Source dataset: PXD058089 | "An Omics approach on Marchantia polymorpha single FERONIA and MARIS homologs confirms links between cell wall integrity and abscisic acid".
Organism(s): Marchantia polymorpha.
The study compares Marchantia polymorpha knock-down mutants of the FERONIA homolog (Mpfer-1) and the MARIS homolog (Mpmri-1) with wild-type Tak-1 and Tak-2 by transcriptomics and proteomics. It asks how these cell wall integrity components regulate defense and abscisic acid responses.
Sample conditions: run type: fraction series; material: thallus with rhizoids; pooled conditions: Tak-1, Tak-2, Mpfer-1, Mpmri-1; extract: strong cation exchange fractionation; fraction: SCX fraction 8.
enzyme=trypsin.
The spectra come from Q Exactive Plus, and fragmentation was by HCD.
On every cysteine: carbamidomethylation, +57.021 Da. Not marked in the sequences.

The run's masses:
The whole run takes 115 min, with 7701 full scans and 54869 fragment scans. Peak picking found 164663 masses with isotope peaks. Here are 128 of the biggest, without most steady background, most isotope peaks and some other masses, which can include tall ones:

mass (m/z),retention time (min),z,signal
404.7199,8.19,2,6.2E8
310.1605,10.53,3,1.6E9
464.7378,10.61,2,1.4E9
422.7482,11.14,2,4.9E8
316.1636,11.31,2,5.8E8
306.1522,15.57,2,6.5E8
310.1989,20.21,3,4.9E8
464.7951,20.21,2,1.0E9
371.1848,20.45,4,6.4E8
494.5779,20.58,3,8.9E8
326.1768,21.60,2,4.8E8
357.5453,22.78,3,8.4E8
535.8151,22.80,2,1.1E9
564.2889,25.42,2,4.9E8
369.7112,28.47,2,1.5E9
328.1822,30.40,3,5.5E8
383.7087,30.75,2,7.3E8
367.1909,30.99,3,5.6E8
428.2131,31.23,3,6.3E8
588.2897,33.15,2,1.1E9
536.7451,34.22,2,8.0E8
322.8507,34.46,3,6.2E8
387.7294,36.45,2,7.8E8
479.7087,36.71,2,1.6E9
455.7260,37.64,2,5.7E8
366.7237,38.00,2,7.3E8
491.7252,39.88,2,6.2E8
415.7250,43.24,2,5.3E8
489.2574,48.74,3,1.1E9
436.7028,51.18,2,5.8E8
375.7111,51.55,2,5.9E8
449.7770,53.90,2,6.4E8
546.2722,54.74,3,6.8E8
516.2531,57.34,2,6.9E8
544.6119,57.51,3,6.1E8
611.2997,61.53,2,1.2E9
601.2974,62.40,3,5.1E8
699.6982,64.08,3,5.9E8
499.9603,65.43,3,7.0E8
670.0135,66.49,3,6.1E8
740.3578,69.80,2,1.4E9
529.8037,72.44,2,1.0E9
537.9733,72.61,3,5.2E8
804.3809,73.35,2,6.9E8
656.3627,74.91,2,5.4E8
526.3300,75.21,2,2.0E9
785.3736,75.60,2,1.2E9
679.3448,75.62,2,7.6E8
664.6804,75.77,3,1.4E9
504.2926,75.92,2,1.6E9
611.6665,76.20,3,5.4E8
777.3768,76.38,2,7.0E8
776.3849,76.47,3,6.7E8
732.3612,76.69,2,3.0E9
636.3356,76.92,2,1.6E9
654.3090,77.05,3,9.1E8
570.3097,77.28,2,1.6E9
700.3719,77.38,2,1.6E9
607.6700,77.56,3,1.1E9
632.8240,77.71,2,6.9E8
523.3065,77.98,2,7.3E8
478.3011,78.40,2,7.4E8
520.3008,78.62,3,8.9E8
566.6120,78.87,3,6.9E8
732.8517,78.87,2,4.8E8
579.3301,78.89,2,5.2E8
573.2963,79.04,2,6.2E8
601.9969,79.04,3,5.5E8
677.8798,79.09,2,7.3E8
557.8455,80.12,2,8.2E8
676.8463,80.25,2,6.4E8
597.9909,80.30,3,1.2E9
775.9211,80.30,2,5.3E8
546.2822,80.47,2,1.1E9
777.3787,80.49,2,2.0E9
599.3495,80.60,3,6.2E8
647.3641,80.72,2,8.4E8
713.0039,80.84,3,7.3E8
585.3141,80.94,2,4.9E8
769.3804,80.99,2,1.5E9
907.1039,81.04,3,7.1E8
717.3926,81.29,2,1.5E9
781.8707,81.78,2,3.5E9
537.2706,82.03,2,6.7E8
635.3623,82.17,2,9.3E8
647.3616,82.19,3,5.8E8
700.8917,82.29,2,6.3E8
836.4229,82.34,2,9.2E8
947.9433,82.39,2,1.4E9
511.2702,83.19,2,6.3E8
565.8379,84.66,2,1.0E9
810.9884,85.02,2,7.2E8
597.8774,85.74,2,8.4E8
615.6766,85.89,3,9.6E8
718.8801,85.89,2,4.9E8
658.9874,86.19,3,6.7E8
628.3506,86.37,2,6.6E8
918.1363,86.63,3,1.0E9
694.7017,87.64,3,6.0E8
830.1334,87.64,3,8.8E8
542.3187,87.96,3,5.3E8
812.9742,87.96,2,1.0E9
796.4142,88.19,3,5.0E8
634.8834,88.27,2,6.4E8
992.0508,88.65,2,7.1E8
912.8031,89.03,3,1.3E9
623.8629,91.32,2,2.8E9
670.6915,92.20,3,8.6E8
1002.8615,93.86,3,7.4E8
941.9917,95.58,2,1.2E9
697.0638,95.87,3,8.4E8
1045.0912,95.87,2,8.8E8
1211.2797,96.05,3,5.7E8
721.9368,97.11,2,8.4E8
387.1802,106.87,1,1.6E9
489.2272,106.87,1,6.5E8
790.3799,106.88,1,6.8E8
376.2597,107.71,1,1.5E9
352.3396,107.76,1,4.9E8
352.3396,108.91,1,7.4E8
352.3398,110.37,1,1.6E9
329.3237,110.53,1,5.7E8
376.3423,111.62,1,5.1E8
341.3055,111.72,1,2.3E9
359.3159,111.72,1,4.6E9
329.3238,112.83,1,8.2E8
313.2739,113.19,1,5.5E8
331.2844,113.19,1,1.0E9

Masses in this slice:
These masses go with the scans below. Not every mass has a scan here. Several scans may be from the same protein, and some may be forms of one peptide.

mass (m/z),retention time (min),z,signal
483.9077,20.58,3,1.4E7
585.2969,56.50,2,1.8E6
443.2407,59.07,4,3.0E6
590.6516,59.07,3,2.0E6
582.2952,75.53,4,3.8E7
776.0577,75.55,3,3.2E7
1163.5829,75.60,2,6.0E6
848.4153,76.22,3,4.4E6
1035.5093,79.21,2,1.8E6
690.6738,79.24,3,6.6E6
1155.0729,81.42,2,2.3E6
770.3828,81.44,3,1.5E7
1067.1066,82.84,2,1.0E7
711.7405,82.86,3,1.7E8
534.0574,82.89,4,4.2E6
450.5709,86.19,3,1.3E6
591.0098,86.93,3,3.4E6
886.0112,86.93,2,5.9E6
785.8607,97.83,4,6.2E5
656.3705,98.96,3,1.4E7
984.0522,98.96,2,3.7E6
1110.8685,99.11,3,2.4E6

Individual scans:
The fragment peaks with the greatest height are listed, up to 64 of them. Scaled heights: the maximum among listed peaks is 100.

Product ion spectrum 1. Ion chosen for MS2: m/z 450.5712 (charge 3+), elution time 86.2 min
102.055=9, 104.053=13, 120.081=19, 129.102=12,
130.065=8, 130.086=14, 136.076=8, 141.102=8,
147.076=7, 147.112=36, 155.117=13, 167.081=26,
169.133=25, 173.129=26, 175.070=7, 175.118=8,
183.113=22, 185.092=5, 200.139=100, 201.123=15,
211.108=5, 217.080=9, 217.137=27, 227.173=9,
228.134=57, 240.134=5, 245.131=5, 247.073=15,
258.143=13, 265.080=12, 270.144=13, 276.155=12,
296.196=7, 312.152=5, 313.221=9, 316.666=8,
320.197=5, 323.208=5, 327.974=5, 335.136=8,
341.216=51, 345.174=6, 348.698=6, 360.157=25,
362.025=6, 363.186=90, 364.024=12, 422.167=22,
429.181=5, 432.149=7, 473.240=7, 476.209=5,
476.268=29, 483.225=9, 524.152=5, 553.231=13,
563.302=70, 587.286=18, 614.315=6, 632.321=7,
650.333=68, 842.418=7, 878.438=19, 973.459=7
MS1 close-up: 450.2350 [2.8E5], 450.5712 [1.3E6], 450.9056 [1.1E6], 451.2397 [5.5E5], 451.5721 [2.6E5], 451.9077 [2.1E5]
Peak annotations: 102.055 is Imm-E | 104.053 is Imm-M | 129.102 is y1-H2O | 130.086 is y1-NH3 | 147.076 is internal SS-CO | 147.112 is y1 | 173.129 is internal LS-CO | 175.070 is internal SS | 183.113 is internal LS-H2O | 200.139 is a2 | 201.123 is internal LS | 211.108 is b2-NH3 | 217.080 is internal SE | 217.137 is internal LM-CO | 227.173 is internal LL | 228.134 is b2 | 245.131 is internal LM | 247.073 is internal MD | 258.143 is y2-H2O | 276.155 is y2 | 313.221 is a3 | 316.666 is y6-H2O++ | 323.208 is b3-H2O | 341.216 is b3 | 345.174 is y3-H2O | 360.157 is internal LMD | 363.186 is y3 | 473.240 is internal LLMD | 476.268 is y4 | 563.302 is y5 | 587.286 is b5 | 632.321 is y6-H2O | 650.333 is y6 | 878.438 is y8
Call: NLLMDLSSISEK, probability 0.99
Source protein: Small ribosomal subunit protein uS15c (rps15, A0A2Z6DTA7)

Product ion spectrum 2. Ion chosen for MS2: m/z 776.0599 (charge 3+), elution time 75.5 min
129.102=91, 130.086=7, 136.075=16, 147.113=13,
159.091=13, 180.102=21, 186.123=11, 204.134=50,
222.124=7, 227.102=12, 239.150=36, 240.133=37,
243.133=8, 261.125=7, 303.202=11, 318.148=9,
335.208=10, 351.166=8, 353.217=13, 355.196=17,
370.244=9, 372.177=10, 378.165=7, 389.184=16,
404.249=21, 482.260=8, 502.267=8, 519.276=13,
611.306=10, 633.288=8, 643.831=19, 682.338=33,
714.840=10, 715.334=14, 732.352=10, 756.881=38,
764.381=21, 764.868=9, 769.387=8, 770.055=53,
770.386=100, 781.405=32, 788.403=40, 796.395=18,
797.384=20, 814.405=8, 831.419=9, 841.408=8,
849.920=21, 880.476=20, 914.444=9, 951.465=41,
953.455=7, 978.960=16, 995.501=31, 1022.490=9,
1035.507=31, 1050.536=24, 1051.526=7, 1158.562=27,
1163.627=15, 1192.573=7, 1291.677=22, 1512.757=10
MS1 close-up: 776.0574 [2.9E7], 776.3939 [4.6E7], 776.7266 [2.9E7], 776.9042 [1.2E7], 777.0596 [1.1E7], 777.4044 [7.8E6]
Peak annotations: 129.102 is y1-H2O | 130.086 is y1-NH3 | 136.075 is Imm-Y | 147.113 is y1 | 159.091 is Imm-W | 186.123 is y2-H2O | 204.134 is y2 | 227.102 is internal PE | 239.150 is b2-H2O | 240.133 is b2-NH3 | 243.133 is internal LE | 303.202 is y3 | 353.217 is b3-NH3 | 355.196 is internal PEK | 370.244 is b3 | 372.177 is internal LEE | 378.165 is internal YDV | 404.249 is y4 | 482.260 is b4-NH3 | 519.276 is y5 | 611.306 is b5-NH3 | 633.288 is internal PEKYD | 643.831 is y11++ | 682.338 is y6 | 714.840 is b11-H2O++ | 715.334 is b11-NH3++ | 732.352 is internal PEKYDV | 756.881 is y13++ | 764.381 is y7-NH3 | 764.868 is b12-NH3++ | 770.055 is precursor-H2O+++ | 770.386 is precursor-NH3+++ | 781.405 is y7 | 796.395 is b6-H2O | 797.384 is b6-NH3 | 814.405 is b6 | 841.408 is y14-NH3++ | 849.920 is y14++ | 880.476 is y8 | 914.444 is y15++ | 978.960 is y16++ | 995.501 is y9 | 1022.490 is b8-H2O | 1035.507 is y17++ | 1158.562 is y10 | 1512.757 is y13
Call: QKLEEWPEKYDVVYDTVGK, probability 0.99
Source protein: Enoyl reductase (ER) domain-containing protein (AXG93_4620s1650, A0A176VX20)

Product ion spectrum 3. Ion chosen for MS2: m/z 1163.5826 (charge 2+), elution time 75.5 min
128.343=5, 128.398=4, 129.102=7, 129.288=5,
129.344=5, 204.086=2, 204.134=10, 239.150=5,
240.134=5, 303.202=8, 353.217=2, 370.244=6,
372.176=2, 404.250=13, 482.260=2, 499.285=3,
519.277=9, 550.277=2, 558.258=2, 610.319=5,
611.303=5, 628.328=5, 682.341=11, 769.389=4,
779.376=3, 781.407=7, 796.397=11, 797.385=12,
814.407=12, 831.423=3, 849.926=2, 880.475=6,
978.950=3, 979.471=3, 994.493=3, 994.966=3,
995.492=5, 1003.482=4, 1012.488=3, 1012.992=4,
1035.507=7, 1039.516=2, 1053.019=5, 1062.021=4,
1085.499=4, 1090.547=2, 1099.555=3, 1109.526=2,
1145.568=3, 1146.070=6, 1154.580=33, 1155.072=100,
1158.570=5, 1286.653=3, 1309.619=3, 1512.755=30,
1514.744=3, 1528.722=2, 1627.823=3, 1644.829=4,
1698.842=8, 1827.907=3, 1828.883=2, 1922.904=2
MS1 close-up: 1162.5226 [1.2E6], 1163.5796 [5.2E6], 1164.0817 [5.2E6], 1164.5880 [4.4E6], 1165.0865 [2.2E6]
Same neutral mass as scan 2, in a different charge state and at about the same time. Shared peaks include that scan's y7, y8, y9, y10, y13, y14++, y16++ and y17++.
Peak annotations: 129.102 is y1-H2O | 204.134 is y2 | 239.150 is b2-H2O | 240.134 is b2-NH3 | 303.202 is y3 | 353.217 is b3-NH3 | 370.244 is b3 | 372.176 is internal LEE | 404.250 is y4 | 482.260 is b4-NH3 | 499.285 is b4 | 519.277 is y5 | 558.258 is internal LEEW | 610.319 is b5-H2O | 611.303 is b5-NH3 | 628.328 is b5 | 682.341 is y6 | 781.407 is y7 | 796.397 is b6-H2O | 797.385 is b6-NH3 | 814.407 is b6 | 849.926 is y14++ | 880.475 is y8 | 978.950 is y16++ | 995.492 is y9 | 1003.482 is b16-H2O++ | 1012.488 is b16++ | 1012.992 is b16++ 13C | 1035.507 is y17++ | 1053.019 is b17-H2O++ | 1062.021 is b17++ | 1099.555 is y18++ | 1154.580 is precursor-H2O++ | 1155.072 is precursor-NH3++ | 1158.570 is y10 | 1286.653 is y11 | 1512.755 is y13 | 1528.722 is b12-NH3 | 1644.829 is b13 | 1698.842 is y14 | 1922.904 is b15
Call: QKLEEWPEKYDVVYDTVGK, probability 0.99
Source protein: Enoyl reductase (ER) domain-containing protein (AXG93_4620s1650, A0A176VX20)

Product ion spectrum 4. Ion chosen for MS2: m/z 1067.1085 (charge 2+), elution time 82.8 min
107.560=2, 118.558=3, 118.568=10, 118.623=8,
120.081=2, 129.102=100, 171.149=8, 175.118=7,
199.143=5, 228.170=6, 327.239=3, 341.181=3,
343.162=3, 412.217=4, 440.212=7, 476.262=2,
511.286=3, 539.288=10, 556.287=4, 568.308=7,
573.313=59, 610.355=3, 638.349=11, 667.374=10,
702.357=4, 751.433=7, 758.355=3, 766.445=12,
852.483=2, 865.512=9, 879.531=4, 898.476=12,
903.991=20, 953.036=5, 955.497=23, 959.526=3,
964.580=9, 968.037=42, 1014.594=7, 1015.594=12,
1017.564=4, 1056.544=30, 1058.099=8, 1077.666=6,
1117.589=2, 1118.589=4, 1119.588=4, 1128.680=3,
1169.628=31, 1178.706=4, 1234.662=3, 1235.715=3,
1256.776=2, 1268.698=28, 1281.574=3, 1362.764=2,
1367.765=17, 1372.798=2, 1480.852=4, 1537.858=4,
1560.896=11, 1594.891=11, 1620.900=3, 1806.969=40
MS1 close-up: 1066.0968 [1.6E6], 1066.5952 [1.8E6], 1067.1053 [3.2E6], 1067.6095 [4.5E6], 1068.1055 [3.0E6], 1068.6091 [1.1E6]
Peak annotations: 120.081 is Imm-F | 171.149 is a2 | 175.118 is y1 | 199.143 is b2 | 228.170 is internal VK | 327.239 is b3 | 341.181 is internal KPD | 343.162 is internal DGGL | 440.212 is internal PDGGL | 476.262 is y4 | 556.287 is y5-NH3 | 573.313 is y5 | 702.357 is y6 | 766.445 is b8 | 865.512 is b9 | 898.476 is y8 | 903.991 is y18++ | 955.497 is y9 | 959.526 is y19-NH3++ | 964.580 is b10 | 968.037 is y19++ | 1017.564 is y20++ | 1056.544 is y10 | 1058.099 is precursor-H2O++ | 1077.666 is b11 | 1169.628 is y11 | 1178.706 is b12 | 1268.698 is y12 | 1367.765 is y13 | 1480.852 is y14 | 1537.858 is y15 | 1560.896 is b16 | 1594.891 is y16 | 1806.969 is y18
Call: VVKPDGGLVVITGPVEPPGFR, probability 0.99
Source protein: Enoyl reductase (ER) domain-containing protein (AXG93_4620s1650, A0A176VX20)

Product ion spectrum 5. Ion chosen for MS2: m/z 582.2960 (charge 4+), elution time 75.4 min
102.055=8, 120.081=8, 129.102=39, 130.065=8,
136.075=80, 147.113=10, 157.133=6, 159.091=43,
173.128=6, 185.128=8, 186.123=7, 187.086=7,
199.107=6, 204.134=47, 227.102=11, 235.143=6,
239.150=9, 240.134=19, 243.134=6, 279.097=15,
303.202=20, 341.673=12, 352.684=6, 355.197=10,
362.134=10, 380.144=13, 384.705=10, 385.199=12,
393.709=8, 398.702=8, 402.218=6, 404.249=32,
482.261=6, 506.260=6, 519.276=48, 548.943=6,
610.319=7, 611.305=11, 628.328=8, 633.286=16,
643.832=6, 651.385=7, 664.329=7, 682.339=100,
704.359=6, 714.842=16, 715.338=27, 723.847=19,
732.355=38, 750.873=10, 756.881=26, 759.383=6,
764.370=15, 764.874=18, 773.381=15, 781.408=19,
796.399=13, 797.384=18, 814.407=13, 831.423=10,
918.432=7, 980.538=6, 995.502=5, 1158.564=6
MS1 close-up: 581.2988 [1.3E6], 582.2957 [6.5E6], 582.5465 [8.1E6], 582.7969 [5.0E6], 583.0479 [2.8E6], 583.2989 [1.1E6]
Same neutral mass as scan 2, at another charge and at about the same time. Shared peaks include scan 2's y4, y5, y6, y7, y9, y10, y11++ and y13++.
Peak annotations: 102.055 is Imm-E | 120.081 is b2-H2O++ | 129.102 is y1-H2O | 136.075 is Imm-Y | 147.113 is y1 | 159.091 is Imm-W | 186.123 is y2-H2O | 199.107 is internal PE-CO | 204.134 is y2 | 227.102 is internal PE | 239.150 is b2-H2O | 240.134 is b2-NH3 | 243.134 is internal LE | 279.097 is internal YD | 303.202 is y3 | 341.673 is y6++ | 355.197 is internal PEK | 362.134 is internal YDT-H2O | 380.144 is internal YDT | 398.702 is b6-H2O++ | 404.249 is y4 | 482.261 is b4-NH3 | 506.260 is internal KYDV | 519.276 is y5 | 548.943 is b13+++ | 610.319 is b5-H2O | 611.305 is b5-NH3 | 628.328 is b5 | 633.286 is internal PEKYD | 643.832 is y11++ | 664.329 is y6-H2O | 682.339 is y6 | 714.842 is b11-H2O++ | 715.338 is b11-NH3++ | 723.847 is b11++ | 732.355 is internal PEKYDV | 756.881 is y13++ | 764.874 is b12-NH3++ | 773.381 is b12++ | 781.408 is y7 | 796.399 is b6-H2O | 797.384 is b6-NH3 | 814.407 is b6 | 995.502 is y9 | 1158.564 is y10
Call: QKLEEWPEKYDVVYDTVGK, probability 0.99
Source protein: Enoyl reductase (ER) domain-containing protein (AXG93_4620s1650, A0A176VX20)

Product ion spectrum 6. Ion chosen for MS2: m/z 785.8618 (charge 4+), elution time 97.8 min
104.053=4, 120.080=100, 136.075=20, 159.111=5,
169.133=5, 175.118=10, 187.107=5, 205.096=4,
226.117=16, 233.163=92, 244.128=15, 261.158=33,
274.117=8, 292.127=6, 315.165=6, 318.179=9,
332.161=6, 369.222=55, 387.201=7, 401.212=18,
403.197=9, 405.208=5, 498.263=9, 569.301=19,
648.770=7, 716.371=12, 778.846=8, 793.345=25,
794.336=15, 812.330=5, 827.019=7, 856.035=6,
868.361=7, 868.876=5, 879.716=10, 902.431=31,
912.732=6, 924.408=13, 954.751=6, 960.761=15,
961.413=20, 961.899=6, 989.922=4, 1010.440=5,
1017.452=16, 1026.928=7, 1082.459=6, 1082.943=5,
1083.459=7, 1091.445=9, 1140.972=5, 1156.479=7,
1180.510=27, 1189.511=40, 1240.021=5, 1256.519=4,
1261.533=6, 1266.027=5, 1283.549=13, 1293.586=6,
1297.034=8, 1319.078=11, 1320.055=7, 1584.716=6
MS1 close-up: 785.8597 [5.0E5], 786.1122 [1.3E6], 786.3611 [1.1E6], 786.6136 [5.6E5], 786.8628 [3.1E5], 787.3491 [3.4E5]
Peak annotations: nothing assigned
Call: unassigned

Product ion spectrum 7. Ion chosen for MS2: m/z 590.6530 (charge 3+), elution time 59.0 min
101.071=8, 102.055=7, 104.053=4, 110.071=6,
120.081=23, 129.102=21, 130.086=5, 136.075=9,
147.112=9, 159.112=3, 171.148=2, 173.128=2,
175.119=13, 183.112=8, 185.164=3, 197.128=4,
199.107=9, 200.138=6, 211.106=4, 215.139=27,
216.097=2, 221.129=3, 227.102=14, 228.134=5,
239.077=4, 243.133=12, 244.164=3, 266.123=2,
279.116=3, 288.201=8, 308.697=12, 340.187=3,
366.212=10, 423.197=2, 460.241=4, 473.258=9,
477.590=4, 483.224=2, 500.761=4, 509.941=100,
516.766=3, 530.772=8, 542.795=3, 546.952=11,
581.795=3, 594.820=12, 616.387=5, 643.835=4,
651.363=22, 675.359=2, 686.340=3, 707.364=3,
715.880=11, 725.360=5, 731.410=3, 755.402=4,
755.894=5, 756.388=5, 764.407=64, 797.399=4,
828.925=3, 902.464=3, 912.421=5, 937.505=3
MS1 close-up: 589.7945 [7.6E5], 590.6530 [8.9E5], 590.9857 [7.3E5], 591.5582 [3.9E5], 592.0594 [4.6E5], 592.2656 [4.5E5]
Peak annotations: 102.055 is Imm-E | 175.119 is y1 | 215.139 is a2 | 243.133 is b2 | 308.697 is y5++ | 340.187 is b3 | 366.212 is y6++ | 473.258 is y8++ | 477.590 is y12+++ | 509.941 is y13+++ | 530.772 is y9++ | 594.820 is y10++ | 616.387 is y5 | 651.363 is y11++ | 707.364 is y12-NH3++ | 715.880 is y12++ | 731.410 is y6 | 755.402 is y13-H2O++ | 755.894 is y13-NH3++ | 764.407 is y13++ | 828.925 is y14++
Call: LEPELKDVDDATLRR, probability 0.99
Source protein: CRAL-TRIO domain-containing protein (AXG93_3309s1280, A0A176W5Q4)

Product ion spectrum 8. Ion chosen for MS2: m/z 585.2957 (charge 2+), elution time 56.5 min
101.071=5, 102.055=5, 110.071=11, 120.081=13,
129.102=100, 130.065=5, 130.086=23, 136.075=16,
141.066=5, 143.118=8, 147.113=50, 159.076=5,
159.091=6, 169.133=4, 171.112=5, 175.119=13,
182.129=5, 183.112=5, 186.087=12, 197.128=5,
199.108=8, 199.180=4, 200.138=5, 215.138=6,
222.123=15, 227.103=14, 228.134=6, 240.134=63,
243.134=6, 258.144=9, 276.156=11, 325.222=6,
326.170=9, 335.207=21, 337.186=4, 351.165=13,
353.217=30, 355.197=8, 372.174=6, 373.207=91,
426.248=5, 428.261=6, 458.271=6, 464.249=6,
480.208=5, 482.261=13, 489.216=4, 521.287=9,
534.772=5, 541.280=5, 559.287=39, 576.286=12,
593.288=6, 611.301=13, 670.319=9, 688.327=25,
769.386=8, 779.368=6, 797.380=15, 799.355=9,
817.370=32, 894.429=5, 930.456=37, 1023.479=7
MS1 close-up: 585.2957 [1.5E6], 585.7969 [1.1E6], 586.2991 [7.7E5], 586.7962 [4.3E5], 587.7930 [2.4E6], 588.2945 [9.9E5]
Peak annotations: 101.071 is Imm-Q | 102.055 is Imm-E | 129.102 is y1-H2O | 130.086 is y1-NH3 | 147.113 is y1 | 159.091 is Imm-W | 199.108 is internal PE-CO | 215.138 is internal LE-CO | 222.123 is b2-H2O | 227.103 is internal PE | 240.134 is b2 | 243.134 is internal LE | 258.144 is y2-H2O | 276.156 is y2 | 325.222 is a3 | 335.207 is b3-H2O | 353.217 is b3 | 355.197 is y3-H2O | 372.174 is internal LEE | 373.207 is y3 | 464.249 is b4-H2O | 482.261 is b4 | 541.280 is y4-H2O | 559.287 is y4 | 576.286 is precursor-H2O++ | 593.288 is b5-H2O | 611.301 is b5 | 670.319 is y5-H2O | 688.327 is y5 | 769.386 is a6 | 779.368 is b6-H2O | 797.380 is b6 | 799.355 is y6-H2O | 817.370 is y6 | 894.429 is b7 | 930.456 is y7 | 1023.479 is b8
Call: [Gln->pyro-Glu]-QKLEEWPEK, probability 0.99
Source protein: Enoyl reductase (ER) domain-containing protein (AXG93_4620s1650, A0A176VX20)

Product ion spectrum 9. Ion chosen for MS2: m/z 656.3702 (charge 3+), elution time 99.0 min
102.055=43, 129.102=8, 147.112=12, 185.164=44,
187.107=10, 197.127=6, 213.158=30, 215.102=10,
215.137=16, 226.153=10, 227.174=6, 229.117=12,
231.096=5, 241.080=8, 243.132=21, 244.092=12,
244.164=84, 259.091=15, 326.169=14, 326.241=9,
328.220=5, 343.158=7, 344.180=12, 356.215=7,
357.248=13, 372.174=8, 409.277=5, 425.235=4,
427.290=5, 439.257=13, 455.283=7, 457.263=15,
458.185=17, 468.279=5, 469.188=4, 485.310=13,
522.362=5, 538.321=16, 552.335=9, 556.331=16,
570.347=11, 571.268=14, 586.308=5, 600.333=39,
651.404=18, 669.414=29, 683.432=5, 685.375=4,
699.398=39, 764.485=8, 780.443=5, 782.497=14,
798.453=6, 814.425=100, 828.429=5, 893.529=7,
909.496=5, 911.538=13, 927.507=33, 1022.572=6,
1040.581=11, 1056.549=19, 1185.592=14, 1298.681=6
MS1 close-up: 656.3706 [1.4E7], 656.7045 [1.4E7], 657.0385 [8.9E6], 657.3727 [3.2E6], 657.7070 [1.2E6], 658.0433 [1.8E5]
Peak annotations: 102.055 is Imm-E | 129.102 is y1-H2O | 147.112 is y1 | 185.164 is a2 | 187.107 is internal DV-CO | 197.127 is internal TL-H2O | 213.158 is b2 | 215.102 is internal DV | 215.137 is internal TL | 226.153 is y2-H2O | 227.174 is internal LL | 229.117 is internal ID | 231.096 is internal ET | 241.080 is internal EE-H2O | 243.132 is internal LE | 244.092 is internal DQ | 244.164 is y2 | 259.091 is internal EE | 326.169 is internal LET-H2O | 326.241 is b3 | 328.220 is internal TLL | 343.158 is internal VDQ | 344.180 is internal LET | 356.215 is internal LLE | 357.248 is y3 | 372.174 is internal LEE | 427.290 is a4 | 455.283 is b4 | 457.263 is internal LLET | 458.185 is internal DVDQ | 468.279 is y4-NH3 | 485.310 is y4 | 538.321 is b5-H2O | 556.331 is b5 | 600.333 is y5 | 651.404 is b6-H2O | 669.414 is b6 | 699.398 is y6 | 764.485 is b7-H2O | 782.497 is b7 | 814.425 is y7 | 893.529 is b8-H2O | 909.496 is y8-H2O | 911.538 is b8 | 927.507 is y8 | 1022.572 is b9-H2O | 1040.581 is b9 | 1056.549 is y9 | 1185.592 is y10 | 1298.681 is y11
Call: VLLETLLEEIDVDQLPK, probability 0.99
Source protein: CRAL-TRIO domain-containing protein (AXG93_3309s1280, A0A176W5Q4)

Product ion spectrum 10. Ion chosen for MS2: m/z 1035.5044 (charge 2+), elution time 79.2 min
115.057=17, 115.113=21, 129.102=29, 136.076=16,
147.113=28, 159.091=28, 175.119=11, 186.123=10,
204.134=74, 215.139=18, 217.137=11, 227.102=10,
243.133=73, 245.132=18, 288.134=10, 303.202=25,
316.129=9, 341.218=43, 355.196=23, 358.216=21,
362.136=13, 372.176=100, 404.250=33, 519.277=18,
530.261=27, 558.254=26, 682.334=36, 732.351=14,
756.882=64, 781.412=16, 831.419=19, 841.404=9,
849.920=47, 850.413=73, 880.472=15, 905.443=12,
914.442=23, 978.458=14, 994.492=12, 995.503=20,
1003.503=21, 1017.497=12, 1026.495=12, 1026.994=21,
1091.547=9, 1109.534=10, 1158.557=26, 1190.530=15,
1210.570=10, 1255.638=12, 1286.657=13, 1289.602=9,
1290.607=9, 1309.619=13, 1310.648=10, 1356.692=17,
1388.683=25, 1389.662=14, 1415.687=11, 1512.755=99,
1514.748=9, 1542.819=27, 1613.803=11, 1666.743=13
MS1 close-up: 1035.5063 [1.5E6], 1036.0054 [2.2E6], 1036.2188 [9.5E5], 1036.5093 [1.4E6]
Relative to scan 3, this peptide measures about 256.16 Da lighter. The peaks in common include scan 3's y6, y7, y8, y9, y10, y11, y13 and y14++. Shifted by that mass: scan 3's b4 to 243.133 (b2 here), b5 to 372.176 (b3 here), b6 to 558.254 (b4 here).
Peak annotations: 129.102 is y1-H2O | 136.076 is Imm-Y | 147.113 is y1 | 159.091 is Imm-W | 186.123 is y2-H2O | 204.134 is y2 | 215.139 is a2 | 227.102 is internal PE | 243.133 is b2 | 288.134 is internal EW-CO | 303.202 is y3 | 316.129 is internal EW | 355.196 is internal PEK | 372.176 is b3 | 404.250 is y4 | 519.277 is y5 | 530.261 is a4 | 558.254 is b4 | 682.334 is y6 | 732.351 is internal PEKYDV | 756.882 is y13++ | 781.412 is y7 | 841.404 is y14-NH3++ | 849.920 is y14++ | 880.472 is y8 | 905.443 is y15-H2O++ | 914.442 is y15++ | 995.503 is y9 | 1026.495 is precursor-H2O++ | 1026.994 is precursor-NH3++ | 1158.557 is y10 | 1190.530 is b9 | 1286.657 is y11 | 1289.602 is b10 | 1290.607 is b10 13C | 1512.755 is y13
Call: LEEWPEKYDVVYDTVGK, probability 0.99
Source protein: Enoyl reductase (ER) domain-containing protein (AXG93_4620s1650, A0A176VX20)

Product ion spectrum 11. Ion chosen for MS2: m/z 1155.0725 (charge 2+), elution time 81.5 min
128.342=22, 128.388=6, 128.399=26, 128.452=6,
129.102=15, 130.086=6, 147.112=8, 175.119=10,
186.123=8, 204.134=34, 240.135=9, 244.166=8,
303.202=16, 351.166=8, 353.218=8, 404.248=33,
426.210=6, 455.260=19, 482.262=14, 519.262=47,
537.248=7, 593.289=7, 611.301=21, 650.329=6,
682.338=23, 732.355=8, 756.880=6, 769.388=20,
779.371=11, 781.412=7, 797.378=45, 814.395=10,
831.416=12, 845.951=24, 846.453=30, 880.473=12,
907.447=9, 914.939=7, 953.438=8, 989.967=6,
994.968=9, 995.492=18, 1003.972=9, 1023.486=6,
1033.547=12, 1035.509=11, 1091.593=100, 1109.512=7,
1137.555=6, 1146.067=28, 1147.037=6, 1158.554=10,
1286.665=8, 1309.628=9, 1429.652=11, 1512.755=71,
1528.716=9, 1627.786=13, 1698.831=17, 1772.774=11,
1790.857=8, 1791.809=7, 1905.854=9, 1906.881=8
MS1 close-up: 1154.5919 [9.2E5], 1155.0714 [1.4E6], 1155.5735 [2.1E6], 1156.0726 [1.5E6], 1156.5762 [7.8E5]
Against scan 3, this peptide measures about 17.02 Da lighter. The peaks in common include scan 3's y7, y8, y9, y10, y11, y13, y14 and y17++. Shifted by that mass: that scan's b3 to 353.218, b4 to 482.262, b5 to 611.301, b6 to 797.378, b13 to 1627.786.
Peak annotations: 129.102 is y1-H2O | 130.086 is y1-NH3 | 147.112 is y1 | 186.123 is y2-H2O | 204.134 is y2 | 240.135 is b2 | 303.202 is y3 | 353.218 is b3 | 404.248 is y4 | 482.262 is b4 | 593.289 is b5-H2O | 611.301 is b5 | 682.338 is y6 | 732.355 is internal PEKYDV | 756.880 is y13++ | 769.388 is a6 | 779.371 is b6-H2O | 781.412 is y7 | 797.378 is b6 | 814.395 is b13++ | 880.473 is y8 | 953.438 is b15++ | 994.968 is b16-H2O++ | 995.492 is y9 | 1003.972 is b16++ | 1023.486 is b8 | 1035.509 is y17++ | 1146.067 is precursor-H2O++ | 1158.554 is y10 | 1286.665 is y11 | 1429.652 is b11 | 1512.755 is y13 | 1528.716 is b12 | 1627.786 is b13 | 1698.831 is y14 | 1790.857 is b14 | 1905.854 is b15
Call: [Gln->pyro-Glu]-QKLEEWPEKYDVVYDTVGK, probability 0.99
Source protein: Enoyl reductase (ER) domain-containing protein (AXG93_4620s1650, A0A176VX20)

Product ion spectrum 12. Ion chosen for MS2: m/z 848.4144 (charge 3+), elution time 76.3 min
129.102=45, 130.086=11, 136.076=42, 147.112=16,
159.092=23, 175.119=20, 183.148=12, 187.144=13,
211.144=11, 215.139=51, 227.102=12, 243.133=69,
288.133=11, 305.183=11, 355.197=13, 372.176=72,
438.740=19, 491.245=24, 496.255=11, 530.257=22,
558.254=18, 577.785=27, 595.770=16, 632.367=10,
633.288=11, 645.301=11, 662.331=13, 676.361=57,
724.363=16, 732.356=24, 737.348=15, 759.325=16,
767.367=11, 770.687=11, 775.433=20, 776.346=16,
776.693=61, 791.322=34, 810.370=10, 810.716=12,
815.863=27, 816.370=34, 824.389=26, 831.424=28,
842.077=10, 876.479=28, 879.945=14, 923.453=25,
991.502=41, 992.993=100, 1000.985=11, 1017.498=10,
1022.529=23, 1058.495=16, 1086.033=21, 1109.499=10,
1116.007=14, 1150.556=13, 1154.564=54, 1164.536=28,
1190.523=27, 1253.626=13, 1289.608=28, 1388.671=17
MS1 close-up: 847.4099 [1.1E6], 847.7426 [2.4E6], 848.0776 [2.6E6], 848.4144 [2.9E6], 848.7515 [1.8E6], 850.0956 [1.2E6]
Peak annotations: 129.102 is y1-H2O | 130.086 is y1-NH3 | 136.076 is Imm-Y | 147.112 is y1 | 159.092 is Imm-W | 215.139 is a2 | 227.102 is internal PE | 243.133 is b2 | 305.183 is y3 | 355.197 is internal PEK | 372.176 is b3 | 438.740 is y9++ | 491.245 is y5 | 496.255 is y10++ | 530.257 is a4 | 558.254 is b4 | 577.785 is y11++ | 595.770 is b9++ | 633.288 is internal PEKYD | 645.301 is b10++ | 676.361 is y7 | 724.363 is y19+++ | 732.356 is internal PEKYDV | 767.367 is b12-H2O++ | 775.433 is y8 | 842.077 is precursor-H2O+++ | 876.479 is y9 | 879.945 is y16++ | 991.502 is y10 | 992.993 is y18++ | 1017.498 is b17-H2O++ | 1086.033 is y19++ | 1150.556 is y20++ | 1154.564 is y11 | 1190.523 is b9 | 1253.626 is y12 | 1289.608 is b10 | 1388.671 is b11
Call: LEEWPEKYDVVYDTVGKGEGTK with an M+1 precursor, probability 0.99
Source protein: Enoyl reductase (ER) domain-containing protein (AXG93_4620s1650, A0A176VX20)

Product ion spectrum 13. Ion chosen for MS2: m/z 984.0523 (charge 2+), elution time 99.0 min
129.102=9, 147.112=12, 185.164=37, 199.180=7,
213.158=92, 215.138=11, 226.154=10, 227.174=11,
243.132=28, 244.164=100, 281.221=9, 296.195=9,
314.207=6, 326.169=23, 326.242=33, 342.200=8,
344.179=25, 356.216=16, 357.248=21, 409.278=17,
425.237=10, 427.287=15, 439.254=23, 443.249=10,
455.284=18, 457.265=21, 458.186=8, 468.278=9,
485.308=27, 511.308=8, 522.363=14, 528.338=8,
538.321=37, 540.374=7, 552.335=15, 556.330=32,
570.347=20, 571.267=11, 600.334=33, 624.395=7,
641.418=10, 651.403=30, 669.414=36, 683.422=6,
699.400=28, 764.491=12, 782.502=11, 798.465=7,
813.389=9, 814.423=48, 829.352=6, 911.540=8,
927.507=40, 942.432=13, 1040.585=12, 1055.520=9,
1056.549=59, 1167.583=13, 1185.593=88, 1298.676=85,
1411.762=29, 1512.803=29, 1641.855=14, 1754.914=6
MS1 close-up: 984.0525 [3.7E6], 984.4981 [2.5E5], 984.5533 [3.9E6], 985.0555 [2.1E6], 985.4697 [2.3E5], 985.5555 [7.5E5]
The same neutral mass as scan 9, at another charge and at about the same time. The peaks in common include scan 9's y4, y5, y6, y7, y8, y9, y10 and y11.
Peak annotations: 129.102 is y1-H2O | 147.112 is y1 | 185.164 is a2 | 199.180 is internal LL-CO | 213.158 is b2 | 215.138 is internal TL | 226.154 is y2-H2O | 227.174 is internal LL | 243.132 is internal LE | 244.164 is y2 | 326.169 is internal LET-H2O | 326.242 is b3 | 344.179 is internal LET | 356.216 is internal LLE | 357.248 is y3 | 427.287 is a4 | 455.284 is b4 | 457.265 is internal LLET | 458.186 is internal DVDQ | 468.278 is y4-NH3 | 485.308 is y4 | 528.338 is a5 | 538.321 is b5-H2O | 556.330 is b5 | 600.334 is y5 | 641.418 is a6 | 651.403 is b6-H2O | 669.414 is b6 | 699.400 is y6 | 764.491 is b7-H2O | 782.502 is b7 | 814.423 is y7 | 911.540 is b8 | 927.507 is y8 | 1040.585 is b9 | 1056.549 is y9 | 1167.583 is y10-H2O | 1185.593 is y10 | 1298.676 is y11 | 1411.762 is y12 | 1512.803 is y13 | 1641.855 is y14 | 1754.914 is y15
Call: VLLETLLEEIDVDQLPK, probability 0.99
Source protein: CRAL-TRIO domain-containing protein (AXG93_3309s1280, A0A176W5Q4)

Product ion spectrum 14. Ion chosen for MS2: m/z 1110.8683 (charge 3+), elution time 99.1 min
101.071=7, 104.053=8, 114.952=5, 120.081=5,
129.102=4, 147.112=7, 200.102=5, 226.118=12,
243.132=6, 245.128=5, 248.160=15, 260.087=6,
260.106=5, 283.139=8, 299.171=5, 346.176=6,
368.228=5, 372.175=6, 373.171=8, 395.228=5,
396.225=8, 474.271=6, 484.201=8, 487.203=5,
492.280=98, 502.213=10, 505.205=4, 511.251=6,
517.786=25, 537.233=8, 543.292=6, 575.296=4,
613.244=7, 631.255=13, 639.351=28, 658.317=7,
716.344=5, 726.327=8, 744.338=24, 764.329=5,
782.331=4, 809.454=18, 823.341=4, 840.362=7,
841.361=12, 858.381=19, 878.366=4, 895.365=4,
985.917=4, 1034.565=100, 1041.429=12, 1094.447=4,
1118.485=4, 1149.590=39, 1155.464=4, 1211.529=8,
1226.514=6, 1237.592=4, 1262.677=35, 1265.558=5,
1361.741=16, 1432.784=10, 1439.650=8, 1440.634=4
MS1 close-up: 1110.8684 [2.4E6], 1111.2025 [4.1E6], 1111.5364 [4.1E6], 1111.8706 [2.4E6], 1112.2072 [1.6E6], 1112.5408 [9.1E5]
Peak annotations: 101.071 is Imm-Q | 104.053 is Imm-M | 120.081 is Imm-F | 129.102 is y1-H2O | 147.112 is y1 | 200.102 is internal QA | 226.118 is internal PQ | 243.132 is internal LE | 245.128 is internal FP | 248.160 is y2 | 260.087 is b3 | 260.106 is internal MQ | 283.139 is internal PQG | 299.171 is internal QAV | 346.176 is internal PFT | 372.175 is internal LEE | 373.171 is b4 | 395.228 is y3 | 396.225 is y7-H2O++ | 474.271 is y4-H2O | 484.201 is b5-H2O | 487.203 is internal DLEE | 492.280 is y4 | 502.213 is b5 | 517.786 is y9++ | 537.233 is internal PYFE | 543.292 is internal PQGLF | 575.296 is y10++ | 613.244 is b6-H2O | 631.255 is b6 | 639.351 is y5 | 716.344 is a7 | 726.327 is b7-H2O | 744.338 is b7 | 809.454 is y7 | 841.361 is b8-NH3 | 858.381 is b8 | 1034.565 is y9 | 1149.590 is y10 | 1262.677 is y11 | 1265.558 is b11 | 1361.741 is y12 | 1432.784 is y13
Call: GSDLEELNPYFETGSMQAVLDPQGLFPFTK, probability 0.99
Source protein: Enoyl reductase (ER) domain-containing protein (AXG93_4620s1650, A0A176VX20)

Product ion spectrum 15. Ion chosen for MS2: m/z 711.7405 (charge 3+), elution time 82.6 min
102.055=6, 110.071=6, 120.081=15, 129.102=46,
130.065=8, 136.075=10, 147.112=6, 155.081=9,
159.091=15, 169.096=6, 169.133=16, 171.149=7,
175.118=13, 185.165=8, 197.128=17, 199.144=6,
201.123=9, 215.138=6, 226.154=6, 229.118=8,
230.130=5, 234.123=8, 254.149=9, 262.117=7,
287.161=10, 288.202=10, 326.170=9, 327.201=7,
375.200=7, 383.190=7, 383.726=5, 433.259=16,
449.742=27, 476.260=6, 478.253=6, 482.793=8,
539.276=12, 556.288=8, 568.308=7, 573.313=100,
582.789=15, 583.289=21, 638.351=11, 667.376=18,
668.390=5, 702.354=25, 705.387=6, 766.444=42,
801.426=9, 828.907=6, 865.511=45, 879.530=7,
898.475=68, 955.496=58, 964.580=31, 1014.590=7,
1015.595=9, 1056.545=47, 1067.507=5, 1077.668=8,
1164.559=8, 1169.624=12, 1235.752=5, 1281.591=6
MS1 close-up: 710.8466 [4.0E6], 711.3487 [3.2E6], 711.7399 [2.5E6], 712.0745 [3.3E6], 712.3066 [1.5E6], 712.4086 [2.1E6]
Same neutral mass as scan 4, at another charge and at about the same time. Recurring here: scan 4's y1, y4, y5, y6, y8, y9, y10 and y11.
Peak annotations: 102.055 is Imm-E | 120.081 is Imm-F | 155.081 is internal GP | 169.133 is internal PV-CO | 171.149 is a2 | 175.118 is y1 | 197.128 is internal PV | 199.144 is b2 | 201.123 is internal VE-CO | 215.138 is internal IT | 226.154 is internal KP | 229.118 is internal VE | 254.149 is internal GPV | 287.161 is y5++ | 326.170 is internal PVE | 327.201 is internal GGLV | 383.190 is internal GPVE | 383.726 is b8++ | 433.259 is b9++ | 449.742 is y8++ | 476.260 is y4 | 478.253 is y9++ | 482.793 is b10++ | 556.288 is y5-NH3 | 573.313 is y5 | 702.354 is y6 | 766.444 is b8 | 801.426 is y7 | 865.511 is b9 | 898.475 is y8 | 955.496 is y9 | 964.580 is b10 | 1056.545 is y10 | 1077.668 is b11 | 1169.624 is y11
Call: VVKPDGGLVVITGPVEPPGFR, probability 0.99
Source protein: Enoyl reductase (ER) domain-containing protein (AXG93_4620s1650, A0A176VX20)

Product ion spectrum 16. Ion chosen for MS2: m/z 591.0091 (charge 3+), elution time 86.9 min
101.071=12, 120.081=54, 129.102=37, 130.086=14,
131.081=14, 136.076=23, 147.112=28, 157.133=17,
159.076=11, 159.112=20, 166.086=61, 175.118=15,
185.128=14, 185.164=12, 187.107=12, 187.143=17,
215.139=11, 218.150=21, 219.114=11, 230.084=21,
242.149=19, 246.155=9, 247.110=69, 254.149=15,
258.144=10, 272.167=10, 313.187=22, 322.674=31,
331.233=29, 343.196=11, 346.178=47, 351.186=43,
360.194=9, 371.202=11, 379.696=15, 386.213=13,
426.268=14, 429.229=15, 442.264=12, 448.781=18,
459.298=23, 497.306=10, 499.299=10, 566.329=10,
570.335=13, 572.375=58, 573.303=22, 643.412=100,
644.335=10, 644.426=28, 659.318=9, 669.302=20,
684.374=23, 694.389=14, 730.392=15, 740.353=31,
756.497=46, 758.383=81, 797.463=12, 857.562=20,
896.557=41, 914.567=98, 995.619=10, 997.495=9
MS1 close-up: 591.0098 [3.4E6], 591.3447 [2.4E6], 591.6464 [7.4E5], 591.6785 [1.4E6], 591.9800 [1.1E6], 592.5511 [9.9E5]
Peak annotations: 101.071 is Imm-Q | 129.102 is y1-H2O | 130.086 is y1-NH3 | 131.081 is internal GT-CO | 147.112 is y1 | 157.133 is internal LA-CO | 159.076 is internal GT | 185.128 is internal LA | 187.143 is internal TL-CO | 215.139 is internal TL | 218.150 is y2 | 219.114 is a2 | 242.149 is internal IQ | 247.110 is b2 | 258.144 is internal VGT | 313.187 is internal AIQ | 331.233 is y3 | 343.196 is internal GTLA | 346.178 is b3 | 360.194 is internal M[Oxidation]VL | 426.268 is internal LAIQ | 442.264 is y4-NH3 | 448.781 is y9-H2O++ | 572.375 is y5 | 573.303 is b6 | 643.412 is y6 | 694.389 is b9-CH4SO | 730.392 is a9 | 756.497 is y7 | 758.383 is b9 | 896.557 is y9-H2O | 914.567 is y9 | 995.619 is y10-H2O
Call: VM[Oxidation]VLGGAGGVGTLAIQLAK, probability 0.99
Source protein: Enoyl reductase (ER) domain-containing protein (AXG93_4620s1650, A0A176VX20)

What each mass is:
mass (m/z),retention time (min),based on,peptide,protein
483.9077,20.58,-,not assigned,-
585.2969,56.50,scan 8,[Gln->pyro-Glu]-QKLEEWPEK,Enoyl reductase (ER) domain-containing protein (A0A176VX20)
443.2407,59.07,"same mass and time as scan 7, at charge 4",LEPELKDVDDATLRR,CRAL-TRIO domain-containing protein (A0A176W5Q4)
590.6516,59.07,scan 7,LEPELKDVDDATLRR,CRAL-TRIO domain-containing protein (A0A176W5Q4)
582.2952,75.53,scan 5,QKLEEWPEKYDVVYDTVGK,Enoyl reductase (ER) domain-containing protein (A0A176VX20)
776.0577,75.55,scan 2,QKLEEWPEKYDVVYDTVGK,Enoyl reductase (ER) domain-containing protein (A0A176VX20)
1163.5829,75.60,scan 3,QKLEEWPEKYDVVYDTVGK,Enoyl reductase (ER) domain-containing protein (A0A176VX20)
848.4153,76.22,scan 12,LEEWPEKYDVVYDTVGKGEGTK with an M+1 precursor,Enoyl reductase (ER) domain-containing protein (A0A176VX20)
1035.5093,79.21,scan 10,LEEWPEKYDVVYDTVGK,Enoyl reductase (ER) domain-containing protein (A0A176VX20)
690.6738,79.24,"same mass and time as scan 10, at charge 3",LEEWPEKYDVVYDTVGK,Enoyl reductase (ER) domain-containing protein (A0A176VX20)
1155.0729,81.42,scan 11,[Gln->pyro-Glu]-QKLEEWPEKYDVVYDTVGK,Enoyl reductase (ER) domain-containing protein (A0A176VX20)
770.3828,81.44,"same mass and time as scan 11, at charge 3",[Gln->pyro-Glu]-QKLEEWPEKYDVVYDTVGK,Enoyl reductase (ER) domain-containing protein (A0A176VX20)
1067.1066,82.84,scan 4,VVKPDGGLVVITGPVEPPGFR,Enoyl reductase (ER) domain-containing protein (A0A176VX20)
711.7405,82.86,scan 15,VVKPDGGLVVITGPVEPPGFR,Enoyl reductase (ER) domain-containing protein (A0A176VX20)
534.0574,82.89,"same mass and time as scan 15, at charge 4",VVKPDGGLVVITGPVEPPGFR,Enoyl reductase (ER) domain-containing protein (A0A176VX20)
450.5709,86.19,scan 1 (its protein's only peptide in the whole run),NLLMDLSSISEK,rps15 (rests on one peptide)
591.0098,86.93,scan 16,VM[Oxidation]VLGGAGGVGTLAIQLAK,Enoyl reductase (ER) domain-containing protein (A0A176VX20)
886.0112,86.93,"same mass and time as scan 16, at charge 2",VM[Oxidation]VLGGAGGVGTLAIQLAK,Enoyl reductase (ER) domain-containing protein (A0A176VX20)
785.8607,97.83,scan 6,not assigned,-
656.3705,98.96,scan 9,VLLETLLEEIDVDQLPK,CRAL-TRIO domain-containing protein (A0A176W5Q4)
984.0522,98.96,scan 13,VLLETLLEEIDVDQLPK,CRAL-TRIO domain-containing protein (A0A176W5Q4)
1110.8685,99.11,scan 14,GSDLEELNPYFETGSMQAVLDPQGLFPFTK,Enoyl reductase (ER) domain-containing protein (A0A176VX20)

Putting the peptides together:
- Scans 2, 3, 4, 5, 8, 10, 11, 12, 14, 15 and 16: 7 peptides of Enoyl reductase (ER) domain-containing protein (AXG93_4620s1650, A0A176VX20). These scans cover residues 246-264, 298-342 and 349-378 of its 401 residues.
- Scans 7, 9 and 13: 2 peptides of CRAL-TRIO domain-containing protein (AXG93_3309s1280, A0A176W5Q4). These scans cover residues 56-70 and 240-256 of its 286 residues.